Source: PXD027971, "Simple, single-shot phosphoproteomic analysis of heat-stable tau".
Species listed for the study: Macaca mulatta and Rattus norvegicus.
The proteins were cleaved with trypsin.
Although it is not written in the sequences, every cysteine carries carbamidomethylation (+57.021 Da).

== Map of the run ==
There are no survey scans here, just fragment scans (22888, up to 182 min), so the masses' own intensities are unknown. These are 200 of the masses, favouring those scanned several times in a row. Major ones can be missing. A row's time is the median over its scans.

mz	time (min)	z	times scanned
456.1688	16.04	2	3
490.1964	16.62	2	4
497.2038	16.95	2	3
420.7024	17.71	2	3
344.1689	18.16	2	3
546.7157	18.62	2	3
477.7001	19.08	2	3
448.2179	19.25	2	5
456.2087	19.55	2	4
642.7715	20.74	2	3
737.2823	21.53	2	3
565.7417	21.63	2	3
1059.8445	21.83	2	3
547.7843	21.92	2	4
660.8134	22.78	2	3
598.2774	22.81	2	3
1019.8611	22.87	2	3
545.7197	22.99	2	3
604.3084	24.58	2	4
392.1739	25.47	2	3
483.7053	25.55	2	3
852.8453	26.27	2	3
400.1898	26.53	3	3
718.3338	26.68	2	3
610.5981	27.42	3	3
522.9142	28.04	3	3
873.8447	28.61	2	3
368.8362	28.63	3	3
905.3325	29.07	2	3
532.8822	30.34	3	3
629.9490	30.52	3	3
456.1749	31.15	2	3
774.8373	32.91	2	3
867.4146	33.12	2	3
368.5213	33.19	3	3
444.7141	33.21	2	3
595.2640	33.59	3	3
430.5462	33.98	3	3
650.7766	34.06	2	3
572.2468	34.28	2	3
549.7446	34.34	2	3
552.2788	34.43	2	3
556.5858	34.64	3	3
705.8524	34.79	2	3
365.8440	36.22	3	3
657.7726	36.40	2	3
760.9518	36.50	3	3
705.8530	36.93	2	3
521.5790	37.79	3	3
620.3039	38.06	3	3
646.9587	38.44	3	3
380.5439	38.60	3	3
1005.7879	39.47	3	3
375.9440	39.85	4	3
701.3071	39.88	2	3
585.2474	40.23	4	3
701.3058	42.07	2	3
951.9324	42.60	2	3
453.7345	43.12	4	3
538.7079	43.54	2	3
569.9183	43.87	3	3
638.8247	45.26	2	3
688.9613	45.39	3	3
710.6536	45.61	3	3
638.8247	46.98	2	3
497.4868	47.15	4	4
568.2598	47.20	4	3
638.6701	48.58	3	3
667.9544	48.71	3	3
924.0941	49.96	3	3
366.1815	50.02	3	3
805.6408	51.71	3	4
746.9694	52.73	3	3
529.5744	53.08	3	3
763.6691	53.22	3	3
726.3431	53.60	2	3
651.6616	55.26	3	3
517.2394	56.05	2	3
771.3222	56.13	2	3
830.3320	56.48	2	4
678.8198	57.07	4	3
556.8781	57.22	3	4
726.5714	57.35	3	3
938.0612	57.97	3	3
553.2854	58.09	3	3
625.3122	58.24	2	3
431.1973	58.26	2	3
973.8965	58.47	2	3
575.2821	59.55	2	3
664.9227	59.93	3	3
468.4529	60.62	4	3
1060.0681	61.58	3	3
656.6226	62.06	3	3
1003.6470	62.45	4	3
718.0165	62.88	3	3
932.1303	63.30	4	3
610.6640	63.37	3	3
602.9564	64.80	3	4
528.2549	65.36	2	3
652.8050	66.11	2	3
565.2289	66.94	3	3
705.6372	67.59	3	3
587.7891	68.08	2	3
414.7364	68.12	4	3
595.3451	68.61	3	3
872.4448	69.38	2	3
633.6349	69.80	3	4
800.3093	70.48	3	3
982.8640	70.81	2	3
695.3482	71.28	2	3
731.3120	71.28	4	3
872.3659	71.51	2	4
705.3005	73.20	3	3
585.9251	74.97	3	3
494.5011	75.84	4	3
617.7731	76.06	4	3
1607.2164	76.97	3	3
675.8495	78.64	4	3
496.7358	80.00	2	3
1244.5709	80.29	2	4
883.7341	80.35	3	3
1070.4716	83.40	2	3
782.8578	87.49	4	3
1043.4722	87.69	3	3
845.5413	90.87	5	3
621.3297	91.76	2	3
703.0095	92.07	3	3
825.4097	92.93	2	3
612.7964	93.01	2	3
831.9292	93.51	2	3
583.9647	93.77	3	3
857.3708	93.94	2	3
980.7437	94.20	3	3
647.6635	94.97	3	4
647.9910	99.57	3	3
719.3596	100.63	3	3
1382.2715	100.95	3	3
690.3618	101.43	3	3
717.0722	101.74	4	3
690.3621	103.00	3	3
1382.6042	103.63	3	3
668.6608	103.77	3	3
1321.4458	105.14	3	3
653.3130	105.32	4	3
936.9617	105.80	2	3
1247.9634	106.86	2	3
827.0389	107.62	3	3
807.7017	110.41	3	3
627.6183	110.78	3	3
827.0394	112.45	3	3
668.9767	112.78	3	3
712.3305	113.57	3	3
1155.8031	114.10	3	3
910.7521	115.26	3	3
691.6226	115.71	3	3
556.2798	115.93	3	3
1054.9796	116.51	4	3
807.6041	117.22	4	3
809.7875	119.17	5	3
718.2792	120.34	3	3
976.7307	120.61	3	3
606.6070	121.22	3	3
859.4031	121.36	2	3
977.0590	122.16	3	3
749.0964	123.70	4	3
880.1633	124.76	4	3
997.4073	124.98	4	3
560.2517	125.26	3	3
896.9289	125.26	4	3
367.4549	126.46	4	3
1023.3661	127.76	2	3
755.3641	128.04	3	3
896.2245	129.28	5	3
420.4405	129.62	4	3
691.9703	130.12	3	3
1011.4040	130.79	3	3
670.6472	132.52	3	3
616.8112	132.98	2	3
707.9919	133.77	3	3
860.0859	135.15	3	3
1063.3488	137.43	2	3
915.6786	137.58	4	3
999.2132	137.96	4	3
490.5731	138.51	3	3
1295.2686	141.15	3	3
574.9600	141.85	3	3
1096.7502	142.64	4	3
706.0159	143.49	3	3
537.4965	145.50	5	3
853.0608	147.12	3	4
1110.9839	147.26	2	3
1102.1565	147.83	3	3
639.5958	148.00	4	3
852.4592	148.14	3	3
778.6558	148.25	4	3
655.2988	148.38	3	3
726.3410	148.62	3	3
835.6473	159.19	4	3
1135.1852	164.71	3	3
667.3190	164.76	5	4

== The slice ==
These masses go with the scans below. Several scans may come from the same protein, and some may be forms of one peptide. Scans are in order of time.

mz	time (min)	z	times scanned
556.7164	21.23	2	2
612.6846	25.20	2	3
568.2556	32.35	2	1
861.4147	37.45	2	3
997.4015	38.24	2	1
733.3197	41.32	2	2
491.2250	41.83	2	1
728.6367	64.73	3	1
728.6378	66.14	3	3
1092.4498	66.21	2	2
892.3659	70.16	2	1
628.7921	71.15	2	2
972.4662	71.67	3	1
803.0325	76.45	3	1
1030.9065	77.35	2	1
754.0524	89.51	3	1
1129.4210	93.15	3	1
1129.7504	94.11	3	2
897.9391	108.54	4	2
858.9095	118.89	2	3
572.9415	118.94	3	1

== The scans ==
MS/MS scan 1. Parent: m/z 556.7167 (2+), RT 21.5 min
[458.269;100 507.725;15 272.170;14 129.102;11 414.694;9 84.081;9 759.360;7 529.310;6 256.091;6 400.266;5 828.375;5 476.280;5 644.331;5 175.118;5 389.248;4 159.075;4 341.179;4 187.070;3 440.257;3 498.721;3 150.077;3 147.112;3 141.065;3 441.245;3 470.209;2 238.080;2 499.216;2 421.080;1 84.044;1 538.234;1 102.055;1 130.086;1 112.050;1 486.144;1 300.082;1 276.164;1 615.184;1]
Top candidate: GES(ph)DDEKPR - confident, 99%
From: Apoptotic chromatin condensation inducer in the nucleus (Acin1, E9PST5, Rattus norvegicus)
Ion assignments: 84.044 (immonium E-18) | 84.081 (immonium K-17) | 102.055 (immonium E) | 159.075 (a2) | 175.118 (y1) | 187.070 (b2) | 256.091 (b3-98) | 272.170 (y2) | 400.266 (y3) | 414.694 (y7-98^2+) | 486.144 (b5-98) | 507.725 (precursor-98^2+) | 529.310 (y4) | 615.184 (b6-98) | 644.331 (y5) | 759.360 (y6) | 828.375 (y7-98)

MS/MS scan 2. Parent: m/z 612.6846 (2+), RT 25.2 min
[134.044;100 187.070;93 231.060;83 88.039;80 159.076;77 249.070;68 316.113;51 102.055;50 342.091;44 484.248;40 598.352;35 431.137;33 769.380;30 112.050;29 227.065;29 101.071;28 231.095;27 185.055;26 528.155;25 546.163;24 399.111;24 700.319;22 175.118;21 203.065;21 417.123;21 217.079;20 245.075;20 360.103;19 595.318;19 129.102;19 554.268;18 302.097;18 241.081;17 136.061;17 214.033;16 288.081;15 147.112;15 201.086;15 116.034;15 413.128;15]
Top candidate: DAEDDGEEDDD - confident, 99%
From: Acidic leucine-rich nuclear phosphoprotein 32 family member E (Anp32e, Q5XIE0, Rattus norvegicus)
Ion assignments: 88.039 (a1) | 102.055 (immonium E) | 116.034 (y1-18) | 134.044 (y1) | 159.076 (a2) | 187.070 (b2) | 201.086 (int AE) | 217.079 (int ED-28) | 227.065 (int ED-18) | 231.060 (y2-18) | 245.075 (int ED) | 249.070 (y2) | 288.081 (int DDG) | 302.097 (int DGE) | 316.113 (b3) | 342.091 (int EDD-18) | 360.103 (int EDD) | 413.128 (b4-18) | 417.123 (int EDDG) | 431.137 (b4) | 528.155 (b5-18) | 546.163 (b5)

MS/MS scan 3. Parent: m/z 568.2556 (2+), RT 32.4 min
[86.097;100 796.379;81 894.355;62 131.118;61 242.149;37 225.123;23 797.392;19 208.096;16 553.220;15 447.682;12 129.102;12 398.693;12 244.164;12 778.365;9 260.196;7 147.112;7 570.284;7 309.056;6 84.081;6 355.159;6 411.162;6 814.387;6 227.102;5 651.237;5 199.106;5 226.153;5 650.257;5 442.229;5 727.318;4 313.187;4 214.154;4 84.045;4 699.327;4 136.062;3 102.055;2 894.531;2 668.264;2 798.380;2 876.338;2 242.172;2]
Top candidate: LQPEQES(ph)PK - confident, 99%
From: Apoptotic chromatin condensation inducer in the nucleus (Acin1, E9PST5, Rattus norvegicus)
Ion assignments: 84.045 (immonium E-18) | 84.081 (immonium K-17) | 86.097 (immonium L/I) | 102.055 (immonium E) | 129.102 (y1-18) | 147.112 (y1) | 199.106 (int PE-28) | 214.154 (a2) | 225.123 (b2-17) | 226.153 (y2-18) | 227.102 (int PE) | 242.149 (b2) | 244.164 (y2) | 313.187 (y3-98) | 355.159 (int QPE) | 398.693 (y7-98^2+) | 411.162 (y3) | 442.229 (y4-98) | 447.682 (y7^2+) | 570.284 (y5-98) | 650.257 (y5-18) | 651.237 (y5-17) | 668.264 (y5) | 699.327 (y6-98) | 796.379 (y7-98) | 876.338 (y7-18) | 894.355 (y7)

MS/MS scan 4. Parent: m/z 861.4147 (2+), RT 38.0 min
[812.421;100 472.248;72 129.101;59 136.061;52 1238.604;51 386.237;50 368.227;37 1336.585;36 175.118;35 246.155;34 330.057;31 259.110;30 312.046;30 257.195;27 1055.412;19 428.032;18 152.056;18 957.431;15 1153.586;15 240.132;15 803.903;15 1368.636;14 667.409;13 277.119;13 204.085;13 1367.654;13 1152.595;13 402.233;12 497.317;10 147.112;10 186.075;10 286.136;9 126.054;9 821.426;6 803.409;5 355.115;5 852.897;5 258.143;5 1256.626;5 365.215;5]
Top candidate: KKEPAISSQNS(ph)PEAR - leaning, 80% or KKEPAISS(ph)QNSPEAR - doubtful, 5% or another sequence or form - doubtful, 15%
From: Transcription elongation factor A protein 1 (Tcea1, Q4KLL0, Rattus norvegicus)
Ion assignments under the best match: 175.118 (y1) | 240.132 (int KE-18) | 246.155 (y2) | 257.195 (b2) | 258.143 (int KE) | 368.227 (b3-18) | 386.237 (b3) | 472.248 (y4) | 667.409 (b6) | 812.421 (precursor-98^2+) | 852.897 (precursor-17^2+) | 957.431 (y9-98) | 1055.412 (y9) | 1152.595 (b11-98) | 1238.604 (y12-98) | 1336.585 (y12) | 1367.654 (y13-98)

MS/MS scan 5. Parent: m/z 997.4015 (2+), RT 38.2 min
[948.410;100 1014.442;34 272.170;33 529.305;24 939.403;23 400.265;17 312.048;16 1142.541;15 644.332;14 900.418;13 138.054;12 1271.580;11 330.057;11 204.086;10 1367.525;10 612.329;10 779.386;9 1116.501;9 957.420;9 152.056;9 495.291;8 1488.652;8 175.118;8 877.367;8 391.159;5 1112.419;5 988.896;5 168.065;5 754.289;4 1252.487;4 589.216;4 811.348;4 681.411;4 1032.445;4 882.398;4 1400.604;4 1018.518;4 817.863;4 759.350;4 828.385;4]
Compared with scan 1, the neutral mass is about 881.37 Da heavier. The peaks in common include scan 1's y1, y2, y3, y4, y5 and y6.
Top candidate: SSSFSEEKGES(ph)DDEKPR - confident, 99%
From: Apoptotic chromatin condensation inducer in the nucleus (Acin1, E9PST5, Rattus norvegicus)
Ion assignments: 175.118 (y1) | 272.170 (y2) | 391.159 (b4-18) | 400.265 (y3) | 529.305 (y4) | 644.332 (y5) | 754.289 (b7) | 759.350 (y6) | 817.863 (y14-98^2+) | 828.385 (y7-98) | 939.403 (b9) | 948.410 (precursor-98^2+) | 957.420 (y8-98) | 988.896 (precursor-17^2+) | 1014.442 (y9-98) | 1112.419 (y9) | 1142.541 (y10-98) | 1252.487 (b12-98) | 1271.580 (y11-98) | 1367.525 (b13-98)

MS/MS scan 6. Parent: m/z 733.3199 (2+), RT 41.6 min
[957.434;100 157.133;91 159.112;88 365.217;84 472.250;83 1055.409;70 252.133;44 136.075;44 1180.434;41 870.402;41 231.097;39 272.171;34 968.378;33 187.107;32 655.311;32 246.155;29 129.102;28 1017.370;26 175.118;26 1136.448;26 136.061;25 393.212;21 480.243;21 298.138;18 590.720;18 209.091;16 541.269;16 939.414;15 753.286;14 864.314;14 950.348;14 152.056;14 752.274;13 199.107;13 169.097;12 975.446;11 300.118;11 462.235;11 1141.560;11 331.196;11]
Top candidate: EPAISSQNS(ph)PEAR - confident, 99%
From: Transcription elongation factor A protein 1 (Tcea1, Q4KLL0, Rattus norvegicus)
Ion assignments: 169.097 (int PA) | 175.118 (y1) | 199.107 (a2) | 209.091 (b2-18) | 246.155 (y2) | 298.138 (b3) | 393.212 (b4-18) | 472.250 (y4) | 480.243 (b5-18) | 541.269 (y5-98) | 655.311 (y6-98) | 753.286 (y6) | 864.314 (y7-17) | 870.402 (y8-98) | 957.434 (y9-98) | 968.378 (y8) | 1055.409 (y9) | 1141.560 (y11-98)

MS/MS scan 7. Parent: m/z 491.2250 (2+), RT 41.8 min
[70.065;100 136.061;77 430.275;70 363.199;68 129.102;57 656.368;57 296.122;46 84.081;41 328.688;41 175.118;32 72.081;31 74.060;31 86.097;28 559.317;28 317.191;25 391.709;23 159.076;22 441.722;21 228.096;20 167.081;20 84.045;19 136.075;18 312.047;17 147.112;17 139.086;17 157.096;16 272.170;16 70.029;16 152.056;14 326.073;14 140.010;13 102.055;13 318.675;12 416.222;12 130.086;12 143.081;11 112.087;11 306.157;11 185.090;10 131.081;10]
Top candidate: TGS(ph)PELAAR - confident, 99%
From: Protein turtle homolog B (IGSF9B, A0A5F7ZRD1, Macaca mulatta)
Ion assignments: 70.065 (immonium P) | 74.060 (a1) | 84.045 (immonium E-18) | 86.097 (immonium L/I) | 102.055 (immonium E) | 112.087 (immonium R-17) | 131.081 (a2) | 143.081 (int AA) | 159.076 (b2) | 175.118 (y1) | 228.096 (b3-98) | 317.191 (y3) | 326.073 (b3) | 328.688 (y6^2+) | 363.199 (y7-98^2+) | 391.709 (y8-98^2+) | 430.275 (y4) | 559.317 (y5) | 656.368 (y6)

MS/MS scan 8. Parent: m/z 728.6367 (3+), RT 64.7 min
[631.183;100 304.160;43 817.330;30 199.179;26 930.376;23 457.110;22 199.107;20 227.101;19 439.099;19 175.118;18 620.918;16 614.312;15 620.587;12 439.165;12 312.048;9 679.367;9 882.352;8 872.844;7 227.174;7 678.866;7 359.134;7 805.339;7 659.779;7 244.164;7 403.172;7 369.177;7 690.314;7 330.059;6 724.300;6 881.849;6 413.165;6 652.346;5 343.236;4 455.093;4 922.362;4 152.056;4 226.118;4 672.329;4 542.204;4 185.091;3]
Top candidate: LLPEGEETVES(ph)DDDRDER - tentative, 60% or LLPEGEET(ph)VESDDDRDER - tentative, 40%
From: Similar to human chromosome 1 open reading frame 52 (C2h1orf52, A0A8I6AL75, Rattus norvegicus)
Ion assignments under the best match: 175.118 (y1) | 199.179 (a2) | 227.174 (b2) | 304.160 (y2) | 403.172 (y6^2+) | 413.165 (int PEGE) | 542.204 (int PEGEE) | 659.779 (y11-98^2+) | 690.314 (y5) | 724.300 (y12-98^2+) | 805.339 (y6) | 817.330 (y14-98^2+) | 881.849 (y15-98^2+) | 882.352 (y15-98^2+ isotope) | 930.376 (y16-98^2+)

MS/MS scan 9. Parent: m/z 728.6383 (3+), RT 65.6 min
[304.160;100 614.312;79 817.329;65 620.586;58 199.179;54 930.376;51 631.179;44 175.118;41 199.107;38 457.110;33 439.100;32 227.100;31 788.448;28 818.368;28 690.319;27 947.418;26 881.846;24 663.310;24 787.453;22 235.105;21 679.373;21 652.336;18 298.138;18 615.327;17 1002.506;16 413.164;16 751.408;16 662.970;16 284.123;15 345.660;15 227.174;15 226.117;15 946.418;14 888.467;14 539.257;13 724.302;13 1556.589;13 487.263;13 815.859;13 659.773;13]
Top candidate: LLPEGEETVES(ph)DDDRDER - tentative, 60% or LLPEGEET(ph)VESDDDRDER - doubtful, 30%
From: Similar to human chromosome 1 open reading frame 52 (C2h1orf52, A0A8I6AL75, Rattus norvegicus)
Ion assignments under the best match: 175.118 (y1) | 199.179 (a2) | 227.174 (b2) | 284.123 (int PEG) | 304.160 (y2) | 345.660 (y5^2+) | 413.164 (int PEGE) | 659.773 (y11-98^2+) | 690.319 (y5) | 724.302 (y12-98^2+) | 817.329 (y14-98^2+) | 881.846 (y15-98^2+) | 930.376 (y16-98^2+)

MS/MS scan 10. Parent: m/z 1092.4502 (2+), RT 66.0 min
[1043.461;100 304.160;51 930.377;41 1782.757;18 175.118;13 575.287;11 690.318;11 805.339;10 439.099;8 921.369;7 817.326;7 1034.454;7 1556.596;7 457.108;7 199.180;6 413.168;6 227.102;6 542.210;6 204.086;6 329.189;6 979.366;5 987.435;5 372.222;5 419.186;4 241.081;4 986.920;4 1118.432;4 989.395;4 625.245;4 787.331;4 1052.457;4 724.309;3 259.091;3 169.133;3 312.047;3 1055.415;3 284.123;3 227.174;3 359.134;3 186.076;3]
Top candidate: LLPEGEETVES(ph)DDDRDER - fairly confident, 90% or LLPEGEET(ph)VESDDDRDER - doubtful, 5%
From: Similar to human chromosome 1 open reading frame 52 (C2h1orf52, A0A8I6AL75, Rattus norvegicus)
Ion assignments under the best match: 175.118 (y1) | 199.180 (a2) | 227.102 (int PE) | 227.174 (b2) | 241.081 (int EE-18) | 259.091 (int EE) | 284.123 (int PEG) | 304.160 (y2) | 413.168 (int PEGE) | 419.186 (y3) | 542.210 (int PEGEE) | 575.287 (y4) | 690.318 (y5) | 787.331 (y6-18) | 805.339 (y6) | 817.326 (y14-98^2+) | 930.377 (y16-98^2+) | 979.366 (y16^2+) | 986.920 (y17-98^2+) | 989.395 (y8-98) | 1043.461 (precursor-98^2+) | 1118.432 (y9-98) | 1782.757 (b16-98)

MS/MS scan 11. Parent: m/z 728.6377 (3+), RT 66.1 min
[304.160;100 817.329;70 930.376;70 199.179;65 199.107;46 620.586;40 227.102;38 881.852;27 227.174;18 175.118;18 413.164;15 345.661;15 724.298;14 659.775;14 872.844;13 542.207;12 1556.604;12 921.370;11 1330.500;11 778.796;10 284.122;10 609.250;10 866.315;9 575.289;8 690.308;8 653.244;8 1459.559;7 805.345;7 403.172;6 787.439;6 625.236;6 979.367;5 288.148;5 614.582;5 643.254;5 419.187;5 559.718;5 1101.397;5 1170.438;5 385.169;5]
The same neutral mass as scan 10, at another charge and at about the same time. Recurring here: scan 10's b2, y1, y2, y3, y4, y5, y6 and y16^2+.
Top candidate: LLPEGEETVES(ph)DDDRDER - confident, 98%
From: Similar to human chromosome 1 open reading frame 52 (C2h1orf52, A0A8I6AL75, Rattus norvegicus)
Ion assignments: 175.118 (y1) | 199.107 (int PE-28) | 199.179 (a2) | 227.102 (int PE) | 227.174 (b2) | 284.122 (int PEG) | 288.148 (y4^2+) | 304.160 (y2) | 345.661 (y5^2+) | 403.172 (y6^2+) | 413.164 (int PEGE) | 419.187 (y3) | 542.207 (int PEGEE) | 559.718 (y9-98^2+) | 575.289 (y4) | 609.250 (y10-98^2+) | 643.254 (int PEGEET) | 653.244 (y16^3+) | 659.775 (y11-98^2+) | 690.308 (y5) | 724.298 (y12-98^2+) | 805.345 (y6) | 817.329 (y14-98^2+) | 866.315 (y14^2+) | 881.852 (y15-98^2+) | 930.376 (y16-98^2+) | 979.367 (y16^2+)

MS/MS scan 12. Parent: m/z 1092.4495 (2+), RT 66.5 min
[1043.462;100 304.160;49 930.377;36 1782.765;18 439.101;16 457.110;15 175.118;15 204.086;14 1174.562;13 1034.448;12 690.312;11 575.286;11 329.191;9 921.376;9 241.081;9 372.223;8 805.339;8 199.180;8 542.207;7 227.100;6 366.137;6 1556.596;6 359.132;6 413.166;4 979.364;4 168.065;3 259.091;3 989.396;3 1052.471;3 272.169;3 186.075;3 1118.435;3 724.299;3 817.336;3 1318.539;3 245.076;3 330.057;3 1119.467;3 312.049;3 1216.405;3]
Same precursor as scan 10. Recurring here: scan 10's y1, y2, y4, y5, y6 and y16^2+.
Top candidate: LLPEGEETVES(ph)DDDRDER - confident, 98%
From: Similar to human chromosome 1 open reading frame 52 (C2h1orf52, A0A8I6AL75, Rattus norvegicus)
Ion assignments: 175.118 (y1) | 199.180 (a2) | 227.100 (int PE) | 241.081 (int EE-18) | 245.076 (int DE) | 259.091 (int EE) | 304.160 (y2) | 413.166 (int PEGE) | 542.207 (int PEGEE) | 575.286 (y4) | 690.312 (y5) | 724.299 (y12-98^2+) | 805.339 (y6) | 930.377 (y16-98^2+) | 979.364 (y16^2+) | 1043.462 (precursor-98^2+) | 1118.435 (y9-98) | 1216.405 (y9) | 1318.539 (y11-98) | 1782.765 (b16-98)

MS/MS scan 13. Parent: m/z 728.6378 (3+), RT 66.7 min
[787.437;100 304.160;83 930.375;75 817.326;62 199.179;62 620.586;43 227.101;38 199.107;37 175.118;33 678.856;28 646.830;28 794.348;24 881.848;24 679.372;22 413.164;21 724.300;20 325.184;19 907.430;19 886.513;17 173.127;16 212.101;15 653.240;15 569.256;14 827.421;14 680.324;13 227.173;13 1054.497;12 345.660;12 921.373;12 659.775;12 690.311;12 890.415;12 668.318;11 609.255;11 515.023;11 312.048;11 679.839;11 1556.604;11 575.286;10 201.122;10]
Same precursor as scan 11. Recurring here: that scan's b2, y1, y2, y4, y5, y5^2+ and y16^3+.
Top candidate: LLPEGEETVES(ph)DDDRDER - fairly confident, 90% or LLPEGEET(ph)VESDDDRDER - doubtful, 5%
From: Similar to human chromosome 1 open reading frame 52 (C2h1orf52, A0A8I6AL75, Rattus norvegicus)
Ion assignments under the best match: 173.127 (int TV-28) | 175.118 (y1) | 199.107 (int PE-28) | 199.179 (a2) | 201.122 (int TV) | 227.101 (int PE) | 227.173 (b2) | 304.160 (y2) | 345.660 (y5^2+) | 413.164 (int PEGE) | 575.286 (y4) | 609.255 (y10-98^2+) | 653.240 (y16^3+) | 659.775 (y11-98^2+) | 690.311 (y5) | 724.300 (y12-98^2+) | 817.326 (y14-98^2+) | 881.848 (y15-98^2+) | 930.375 (y16-98^2+)

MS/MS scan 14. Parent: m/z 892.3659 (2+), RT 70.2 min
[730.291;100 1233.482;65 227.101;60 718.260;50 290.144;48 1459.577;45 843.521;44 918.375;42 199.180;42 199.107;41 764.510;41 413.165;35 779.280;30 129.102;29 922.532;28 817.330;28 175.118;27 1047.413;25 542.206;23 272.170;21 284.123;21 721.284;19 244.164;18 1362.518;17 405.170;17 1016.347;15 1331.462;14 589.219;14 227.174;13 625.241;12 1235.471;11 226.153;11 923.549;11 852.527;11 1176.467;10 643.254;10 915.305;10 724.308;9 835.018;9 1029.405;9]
Against scan 12, the neutral mass is about 400.17 Da lighter. Shared peaks include that scan's y1. Moved by the same mass, divided by the ion's charge: scan 12's y5 to 290.144 (y2 here), y6 to 405.170 (y3 here), y16^2+ to 779.280 (y13^2+ here).
Top candidate: LLPEGEETVES(ph)DDDR - confident, 99%
From: Similar to human chromosome 1 open reading frame 52 (C2h1orf52, A0A8I6AL75, Rattus norvegicus)
Ion assignments: 175.118 (y1) | 199.107 (int PE-28) | 199.180 (a2) | 227.101 (int PE) | 227.174 (b2) | 284.123 (int PEG) | 290.144 (y2) | 405.170 (y3) | 413.165 (int PEGE) | 542.206 (int PEGEE) | 589.219 (y5-98) | 643.254 (int PEGEET) | 718.260 (y6-98) | 730.291 (y13-98^2+) | 779.280 (y13^2+) | 817.330 (y7-98) | 915.305 (y7) | 918.375 (y8-98) | 1016.347 (y8) | 1047.413 (y9-98) | 1176.467 (y10-98) | 1233.482 (y11-98) | 1331.462 (y11) | 1362.518 (y12-98) | 1459.577 (y13-98)

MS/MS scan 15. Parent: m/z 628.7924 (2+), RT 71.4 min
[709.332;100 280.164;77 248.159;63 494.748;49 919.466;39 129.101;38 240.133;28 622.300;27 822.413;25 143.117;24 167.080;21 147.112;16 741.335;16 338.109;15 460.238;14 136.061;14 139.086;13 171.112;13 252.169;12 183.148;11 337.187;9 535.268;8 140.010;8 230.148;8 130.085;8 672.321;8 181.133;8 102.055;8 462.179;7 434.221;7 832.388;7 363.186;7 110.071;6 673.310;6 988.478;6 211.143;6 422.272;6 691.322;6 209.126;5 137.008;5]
Top candidate: GLS(ph)PLSSTADTK - confident, 99%
From: Apoptotic chromatin condensation inducer in the nucleus (Acin1, E9PST5, Rattus norvegicus)
Ion assignments: 129.101 (y1-18) | 130.085 (y1-17) | 143.117 (a2) | 147.112 (y1) | 171.112 (b2) | 183.148 (int PL-28) | 211.143 (int PL) | 230.148 (y2-18) | 240.133 (b3-98) | 248.159 (y2) | 337.187 (b4-98) | 338.109 (b3) | 363.186 (y3) | 434.221 (y4) | 460.238 (y9^2+) | 494.748 (y10-98^2+) | 535.268 (y5) | 622.300 (y6) | 691.322 (y7-18) | 709.332 (y7) | 822.413 (y8) | 919.466 (y9)

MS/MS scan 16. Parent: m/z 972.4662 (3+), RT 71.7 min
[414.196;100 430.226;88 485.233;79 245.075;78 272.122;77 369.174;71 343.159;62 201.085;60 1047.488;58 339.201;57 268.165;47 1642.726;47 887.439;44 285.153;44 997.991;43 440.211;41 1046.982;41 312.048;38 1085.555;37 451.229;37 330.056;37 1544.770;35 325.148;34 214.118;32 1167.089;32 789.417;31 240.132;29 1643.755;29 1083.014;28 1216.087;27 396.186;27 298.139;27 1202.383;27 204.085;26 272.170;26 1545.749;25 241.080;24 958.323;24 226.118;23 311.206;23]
Top candidate: AEAAAAPAVAPGPAQPGHVS(ph)PTPATTSPGEK - fairly confident, 90%
From: Numb-like protein (Numbl, A1L1I3, Rattus norvegicus)
Ion assignments: 201.085 (b2) | 214.118 (int AAA) | 226.118 (int QP) | 240.132 (int AAP) | 268.165 (int PAV) | 272.122 (b3) | 285.153 (int AAAA) | 325.148 (b4-18) | 339.201 (int APAV) | 343.159 (b4) | 396.186 (b5-18) | 414.196 (b5) | 430.226 (y4) | 451.229 (int PGPAQ) | 485.233 (b6) | 887.439 (y9) | 997.991 (y21-98^2+) | 1046.982 (y21^2+) | 1047.488 (y21^2+ isotope) | 1085.555 (y11) | 1167.089 (y25-98^2+) | 1216.087 (y25^2+) | 1544.770 (y16-98) | 1642.726 (y16)

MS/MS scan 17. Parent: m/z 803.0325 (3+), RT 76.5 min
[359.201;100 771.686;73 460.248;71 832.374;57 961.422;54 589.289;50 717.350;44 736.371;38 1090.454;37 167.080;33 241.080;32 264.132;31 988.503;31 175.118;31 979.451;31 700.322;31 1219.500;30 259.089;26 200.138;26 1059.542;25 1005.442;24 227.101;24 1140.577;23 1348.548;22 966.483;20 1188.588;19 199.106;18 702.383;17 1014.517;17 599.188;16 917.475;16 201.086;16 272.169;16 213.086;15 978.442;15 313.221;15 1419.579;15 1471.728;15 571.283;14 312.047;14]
Top candidate: AKLPEYSQAAEEEEDQETPSR - confident, 99%
From: Apoptotic chromatin condensation inducer in the nucleus (Acin1, E9PST5, Rattus norvegicus)
Ion assignments: 175.118 (y1) | 199.106 (int TP) | 200.138 (b2) | 201.086 (int AE) | 227.101 (int PE) | 241.080 (int EE-18) | 259.089 (int EE) | 313.221 (b3) | 359.201 (y3) | 460.248 (y4) | 571.283 (y5-18) | 589.289 (y5) | 700.322 (y6-17) | 702.383 (b6) | 717.350 (y6) | 832.374 (y7) | 917.475 (b8) | 961.422 (y8) | 988.503 (b9) | 1059.542 (b10) | 1090.454 (y9) | 1188.588 (b11) | 1219.500 (y10) | 1348.548 (y11) | 1419.579 (y12)

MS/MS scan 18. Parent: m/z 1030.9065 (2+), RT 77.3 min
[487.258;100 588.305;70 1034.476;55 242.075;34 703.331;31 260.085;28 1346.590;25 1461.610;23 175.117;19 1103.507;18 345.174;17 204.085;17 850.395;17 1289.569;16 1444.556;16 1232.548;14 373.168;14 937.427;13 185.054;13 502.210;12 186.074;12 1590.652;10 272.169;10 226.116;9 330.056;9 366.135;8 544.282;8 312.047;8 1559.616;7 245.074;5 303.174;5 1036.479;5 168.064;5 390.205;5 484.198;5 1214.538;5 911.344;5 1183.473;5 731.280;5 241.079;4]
Top candidate: DSGLEDGGES(ph)PSFDTPSQR - confident, 99%
From: Sodium-driven chloride bicarbonate exchanger (Slc4a10, Q80ZA5, Rattus norvegicus)
Ion assignments: 175.117 (y1) | 185.054 (b2-18) | 242.075 (b3-18) | 245.074 (int ED) | 260.085 (b3) | 303.174 (y2) | 345.174 (a4) | 373.168 (b4) | 390.205 (y3) | 484.198 (b5-18) | 487.258 (y4) | 502.210 (b5) | 588.305 (y5) | 703.331 (y6) | 731.280 (b8) | 850.395 (y7) | 937.427 (y8) | 1034.476 (y9) | 1103.507 (y10-98) | 1183.473 (y10-18) | 1232.548 (y11-98) | 1289.569 (y12-98) | 1346.590 (y13-98) | 1444.556 (y13) | 1461.610 (y14-98) | 1590.652 (y15-98)

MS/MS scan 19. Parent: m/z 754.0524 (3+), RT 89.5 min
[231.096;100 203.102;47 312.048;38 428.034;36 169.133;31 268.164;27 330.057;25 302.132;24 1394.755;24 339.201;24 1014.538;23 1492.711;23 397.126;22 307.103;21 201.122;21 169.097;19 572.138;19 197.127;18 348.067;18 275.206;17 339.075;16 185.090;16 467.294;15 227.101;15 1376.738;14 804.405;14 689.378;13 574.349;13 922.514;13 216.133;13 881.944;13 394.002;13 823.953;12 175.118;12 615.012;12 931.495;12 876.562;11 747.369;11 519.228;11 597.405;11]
Top candidate: TEAPVAAKPLTS(ph)PLDDAEVKK - fairly confident, 85% or TEAPVAAKPLT(ph)SPLDDAEVKK - doubtful, 10%
From: Vesicle-associated membrane protein-associated protein B (Vapb, Q9Z269, Rattus norvegicus)
Ion assignments under the best match: 203.102 (a2) | 231.096 (b2) | 268.164 (int APV) | 275.206 (y2) | 302.132 (b3) | 339.201 (int APVA) | 467.294 (int PVAAK) | 574.349 (y5) | 689.378 (y6) | 804.405 (y7) | 881.944 (y16^2+) | 1014.538 (y9) | 1394.755 (y13-98) | 1492.711 (y13)

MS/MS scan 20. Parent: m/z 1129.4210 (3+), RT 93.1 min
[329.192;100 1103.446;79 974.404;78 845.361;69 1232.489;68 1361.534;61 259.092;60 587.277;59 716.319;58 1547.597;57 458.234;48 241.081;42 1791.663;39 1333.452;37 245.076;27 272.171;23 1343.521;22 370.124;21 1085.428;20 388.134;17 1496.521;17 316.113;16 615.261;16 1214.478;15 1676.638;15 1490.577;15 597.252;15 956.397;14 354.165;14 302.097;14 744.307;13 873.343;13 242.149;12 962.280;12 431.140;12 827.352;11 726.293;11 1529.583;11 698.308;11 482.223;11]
Top candidate: EEIQDEEDDDDYVDEGEEEEEEEEEGPR - confident, 99%
From: Acidic leucine-rich nuclear phosphoprotein 32 family member E (Anp32e, Q5XIE0, Rattus norvegicus)
Ion assignments: 241.081 (b2-18) | 242.149 (int IQ) | 245.076 (int DE) | 259.092 (b2) | 272.171 (y2) | 302.097 (int DEG) | 316.113 (int EGE) | 329.192 (y3) | 354.165 (b3-18) | 370.124 (int EEE-18) | 388.134 (int EEE) | 431.140 (int DEGE) | 458.234 (y4) | 482.223 (b4-18) | 587.277 (y5) | 597.252 (b5-18) | 615.261 (b5) | 698.308 (y6-18) | 716.319 (y6) | 726.293 (b6-18) | 744.307 (b6) | 827.352 (y7-18) | 845.361 (y7) | 873.343 (b7) | 956.397 (y8-18) | 974.404 (y8) | 1085.428 (y9-18) | 1103.446 (y9) | 1214.478 (y10-18) | 1232.489 (y10) | 1333.452 (b11) | 1343.521 (y11-18) | 1361.534 (y11) | 1490.577 (y12) | 1496.521 (b12) | 1529.583 (y13-18) | 1547.597 (y13) | 1676.638 (y14) | 1791.663 (y15)

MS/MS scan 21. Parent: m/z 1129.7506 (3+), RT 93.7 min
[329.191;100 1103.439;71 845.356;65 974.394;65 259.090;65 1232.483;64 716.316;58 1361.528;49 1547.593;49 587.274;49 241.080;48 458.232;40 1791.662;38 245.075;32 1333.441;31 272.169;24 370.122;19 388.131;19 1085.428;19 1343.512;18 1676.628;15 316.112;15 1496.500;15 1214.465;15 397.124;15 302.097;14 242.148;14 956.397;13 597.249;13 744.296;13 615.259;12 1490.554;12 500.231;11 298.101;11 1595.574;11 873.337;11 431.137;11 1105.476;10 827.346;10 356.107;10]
Top candidate: EEIQDEEDDDDYVDEGEEEEEEEEEGPR with an M+1 precursor - confident, 99%
From: Acidic leucine-rich nuclear phosphoprotein 32 family member E (Anp32e, Q5XIE0, Rattus norvegicus)
Ion assignments: 241.080 (b2-18) | 242.148 (int IQ) | 245.075 (int DE) | 259.090 (b2) | 272.169 (y2) | 298.101 (int EGE-18) | 302.097 (int DEG) | 316.112 (int EGE) | 329.191 (y3) | 370.122 (int EEE-18) | 388.131 (int EEE) | 431.137 (int DEGE) | 458.232 (y4) | 500.231 (b4) | 587.274 (y5) | 597.249 (b5-18) | 615.259 (b5) | 716.316 (y6) | 744.296 (b6) | 827.346 (y7-18) | 845.356 (y7) | 873.337 (b7) | 956.397 (y8-18) | 974.394 (y8) | 1085.428 (y9-18) | 1103.439 (y9) | 1214.465 (y10-18) | 1232.483 (y10) | 1333.441 (b11) | 1343.512 (y11-18) | 1361.528 (y11) | 1490.554 (y12) | 1496.500 (b12) | 1547.593 (y13) | 1595.574 (b13) | 1676.628 (y14) | 1791.662 (y15)

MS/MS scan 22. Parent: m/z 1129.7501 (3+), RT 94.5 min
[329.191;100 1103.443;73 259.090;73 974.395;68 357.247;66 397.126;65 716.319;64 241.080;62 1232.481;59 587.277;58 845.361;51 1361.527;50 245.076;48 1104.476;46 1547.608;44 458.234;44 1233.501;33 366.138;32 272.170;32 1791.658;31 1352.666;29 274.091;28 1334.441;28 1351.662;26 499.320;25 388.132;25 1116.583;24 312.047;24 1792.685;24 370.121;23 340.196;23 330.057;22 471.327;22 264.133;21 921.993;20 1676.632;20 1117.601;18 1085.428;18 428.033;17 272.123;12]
Top candidate: EEIQDEEDDDDYVDEGEEEEEEEEEGPR with an M+1 precursor - tentative, 55% or EEIQ(deam)DEEDDDDYVDEGEEEEEEEEEGPR - doubtful, 30% or another sequence or form - doubtful, 15%
From: Acidic leucine-rich nuclear phosphoprotein 32 family member E (Anp32e, Q5XIE0, Rattus norvegicus)
Ion assignments under the best match: 241.080 (b2-18) | 245.076 (int DE) | 259.090 (b2) | 272.170 (y2) | 329.191 (y3) | 370.121 (int EEE-18) | 388.132 (int EEE) | 458.234 (y4) | 587.277 (y5) | 716.319 (y6) | 845.361 (y7) | 974.395 (y8) | 1085.428 (y9-18) | 1103.443 (y9) | 1232.481 (y10) | 1361.527 (y11) | 1676.632 (y14) | 1791.658 (y15)

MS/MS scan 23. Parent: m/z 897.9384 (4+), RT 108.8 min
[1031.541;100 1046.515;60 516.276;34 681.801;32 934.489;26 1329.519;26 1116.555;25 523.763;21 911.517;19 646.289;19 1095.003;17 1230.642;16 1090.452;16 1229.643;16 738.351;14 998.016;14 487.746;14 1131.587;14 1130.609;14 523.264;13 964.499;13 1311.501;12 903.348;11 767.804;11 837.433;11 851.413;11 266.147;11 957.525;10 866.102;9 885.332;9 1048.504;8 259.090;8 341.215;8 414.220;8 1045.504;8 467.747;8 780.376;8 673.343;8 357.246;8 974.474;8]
Top candidate: EEEEEKEPEAEPPAPPQASVEAALPPPVEHEVK - fairly confident, 90%
From: Apoptotic chromatin condensation inducer in the nucleus (Acin1, E9PST5, Rattus norvegicus)
Ion assignments: 259.090 (b2) | 266.147 (int PPA) | 467.747 (y8^2+) | 516.276 (y9^2+) | 837.433 (y7) | 885.332 (b7-18) | 903.348 (b7) | 934.489 (y8) | 998.016 (y19^2+) | 1031.541 (y9) | 1230.642 (y24^2+) | 1311.501 (b11-18) | 1329.519 (b11)

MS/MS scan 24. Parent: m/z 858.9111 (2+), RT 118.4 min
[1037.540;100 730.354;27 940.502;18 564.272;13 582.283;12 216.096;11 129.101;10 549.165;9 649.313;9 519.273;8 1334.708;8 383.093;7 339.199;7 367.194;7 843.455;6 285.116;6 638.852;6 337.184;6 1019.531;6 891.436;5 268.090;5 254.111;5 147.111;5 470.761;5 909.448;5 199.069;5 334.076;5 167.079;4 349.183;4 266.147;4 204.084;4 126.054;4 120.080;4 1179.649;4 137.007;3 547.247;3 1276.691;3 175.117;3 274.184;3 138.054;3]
Top candidate: SQS(ph)PSLPPLPEDLEK - confident, 99%
From: Apoptotic chromatin condensation inducer in the nucleus (Acin1, E9PST5, Rattus norvegicus)
Ion assignments: 129.101 (y1-18) | 147.111 (y1) | 199.069 (b2-17) | 216.096 (b2) | 285.116 (b3-98) | 383.093 (b3) | 519.273 (y9^2+) | 549.165 (b5-18) | 582.283 (b6-98) | 649.313 (int PPLPED) | 730.354 (y6) | 1019.531 (y9-18) | 1037.540 (y9) | 1334.708 (y12)

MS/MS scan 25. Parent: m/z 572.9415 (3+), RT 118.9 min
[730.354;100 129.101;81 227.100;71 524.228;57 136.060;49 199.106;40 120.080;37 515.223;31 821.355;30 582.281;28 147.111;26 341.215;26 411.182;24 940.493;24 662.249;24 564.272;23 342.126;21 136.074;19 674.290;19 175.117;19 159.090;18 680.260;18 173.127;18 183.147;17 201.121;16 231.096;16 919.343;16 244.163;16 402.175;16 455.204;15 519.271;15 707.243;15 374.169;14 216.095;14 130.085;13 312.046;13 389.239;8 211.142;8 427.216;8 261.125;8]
Same neutral mass as scan 24, at another charge. The peaks in common include scan 24's b2, y1, y6 and y9^2+.
Top candidate: SQS(ph)PSLPPLPEDLEK - leaning, 80% or SQSPS(ph)LPPLPEDLEK - doubtful, 5%
From: Apoptotic chromatin condensation inducer in the nucleus (Acin1, E9PST5, Rattus norvegicus)
Ion assignments under the best match: 129.101 (y1-18) | 130.085 (y1-17) | 147.111 (y1) | 216.095 (b2) | 342.126 (int PED) | 389.239 (y3) | 519.271 (y9^2+) | 582.281 (b6-98) | 662.249 (b6-18) | 680.260 (b6) | 730.354 (y6) | 940.493 (y8)

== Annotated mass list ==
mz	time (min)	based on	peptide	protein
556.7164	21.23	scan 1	GES(ph)DDEKPR	Acin1
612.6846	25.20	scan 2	DAEDDGEEDDD	Anp32e
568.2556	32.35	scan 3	LQPEQES(ph)PK	Acin1
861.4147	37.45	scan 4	KKEPAISSQNS(ph)PEAR (site uncertain)	Tcea1
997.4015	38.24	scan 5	SSSFSEEKGES(ph)DDEKPR	Acin1
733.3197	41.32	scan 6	EPAISSQNS(ph)PEAR	Tcea1
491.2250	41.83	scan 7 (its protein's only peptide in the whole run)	TGS(ph)PELAAR	IGSF9B (rests on one peptide)
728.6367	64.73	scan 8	LLPEGEETVES(ph)DDDRDER (site uncertain)	C2h1orf52
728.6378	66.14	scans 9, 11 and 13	LLPEGEETVES(ph)DDDRDER	C2h1orf52
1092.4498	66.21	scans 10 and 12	LLPEGEETVES(ph)DDDRDER	C2h1orf52
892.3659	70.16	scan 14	LLPEGEETVES(ph)DDDR	C2h1orf52
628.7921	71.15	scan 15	GLS(ph)PLSSTADTK	Acin1
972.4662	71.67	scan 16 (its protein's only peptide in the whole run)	AEAAAAPAVAPGPAQPGHVS(ph)PTPATTSPGEK	Numbl (rests on one peptide)
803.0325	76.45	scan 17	AKLPEYSQAAEEEEDQETPSR	Acin1
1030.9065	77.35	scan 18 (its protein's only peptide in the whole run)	DSGLEDGGES(ph)PSFDTPSQR	Slc4a10 (rests on one peptide)
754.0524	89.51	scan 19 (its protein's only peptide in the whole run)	TEAPVAAKPLTS(ph)PLDDAEVKK (site uncertain)	Vapb (rests on one peptide)
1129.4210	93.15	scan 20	EEIQDEEDDDDYVDEGEEEEEEEEEGPR	Anp32e
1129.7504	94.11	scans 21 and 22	EEIQDEEDDDDYVDEGEEEEEEEEEGPR with an M+1 precursor	Anp32e
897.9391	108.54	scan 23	EEEEEKEPEAEPPAPPQASVEAALPPPVEHEVK	Acin1
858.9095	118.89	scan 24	SQS(ph)PSLPPLPEDLEK	Acin1
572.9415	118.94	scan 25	SQS(ph)PSLPPLPEDLEK (site uncertain)	Acin1

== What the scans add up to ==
- Scans 1, 3, 5, 15, 17, 23, 24 and 25: 7 peptides of Apoptotic chromatin condensation inducer in the nucleus (Acin1, E9PST5, Rattus norvegicus). These scans cover residues 206-222, 236-256, 385-399, 477-488, 724-732 and 937-969 of its 1339 residues.
- Scans 2, 20, 21 and 22: 2 peptides of Acidic leucine-rich nuclear phosphoprotein 32 family member E (Anp32e, Q5XIE0, Rattus norvegicus). These scans cover residues 214-241 and 248-258 of its 258 residues.
- Scans 4 and 6: 2 peptides of Transcription elongation factor A protein 1 (Tcea1, Q4KLL0, Rattus norvegicus). These scans cover residues 90-104 of its 301 residues.
- Scans 8, 9, 10, 11, 12, 13 and 14: 2 peptides of Similar to human chromosome 1 open reading frame 52 (C2h1orf52, A0A8I6AL75, Rattus norvegicus). These scans cover residues 147-164 of its 181 residues.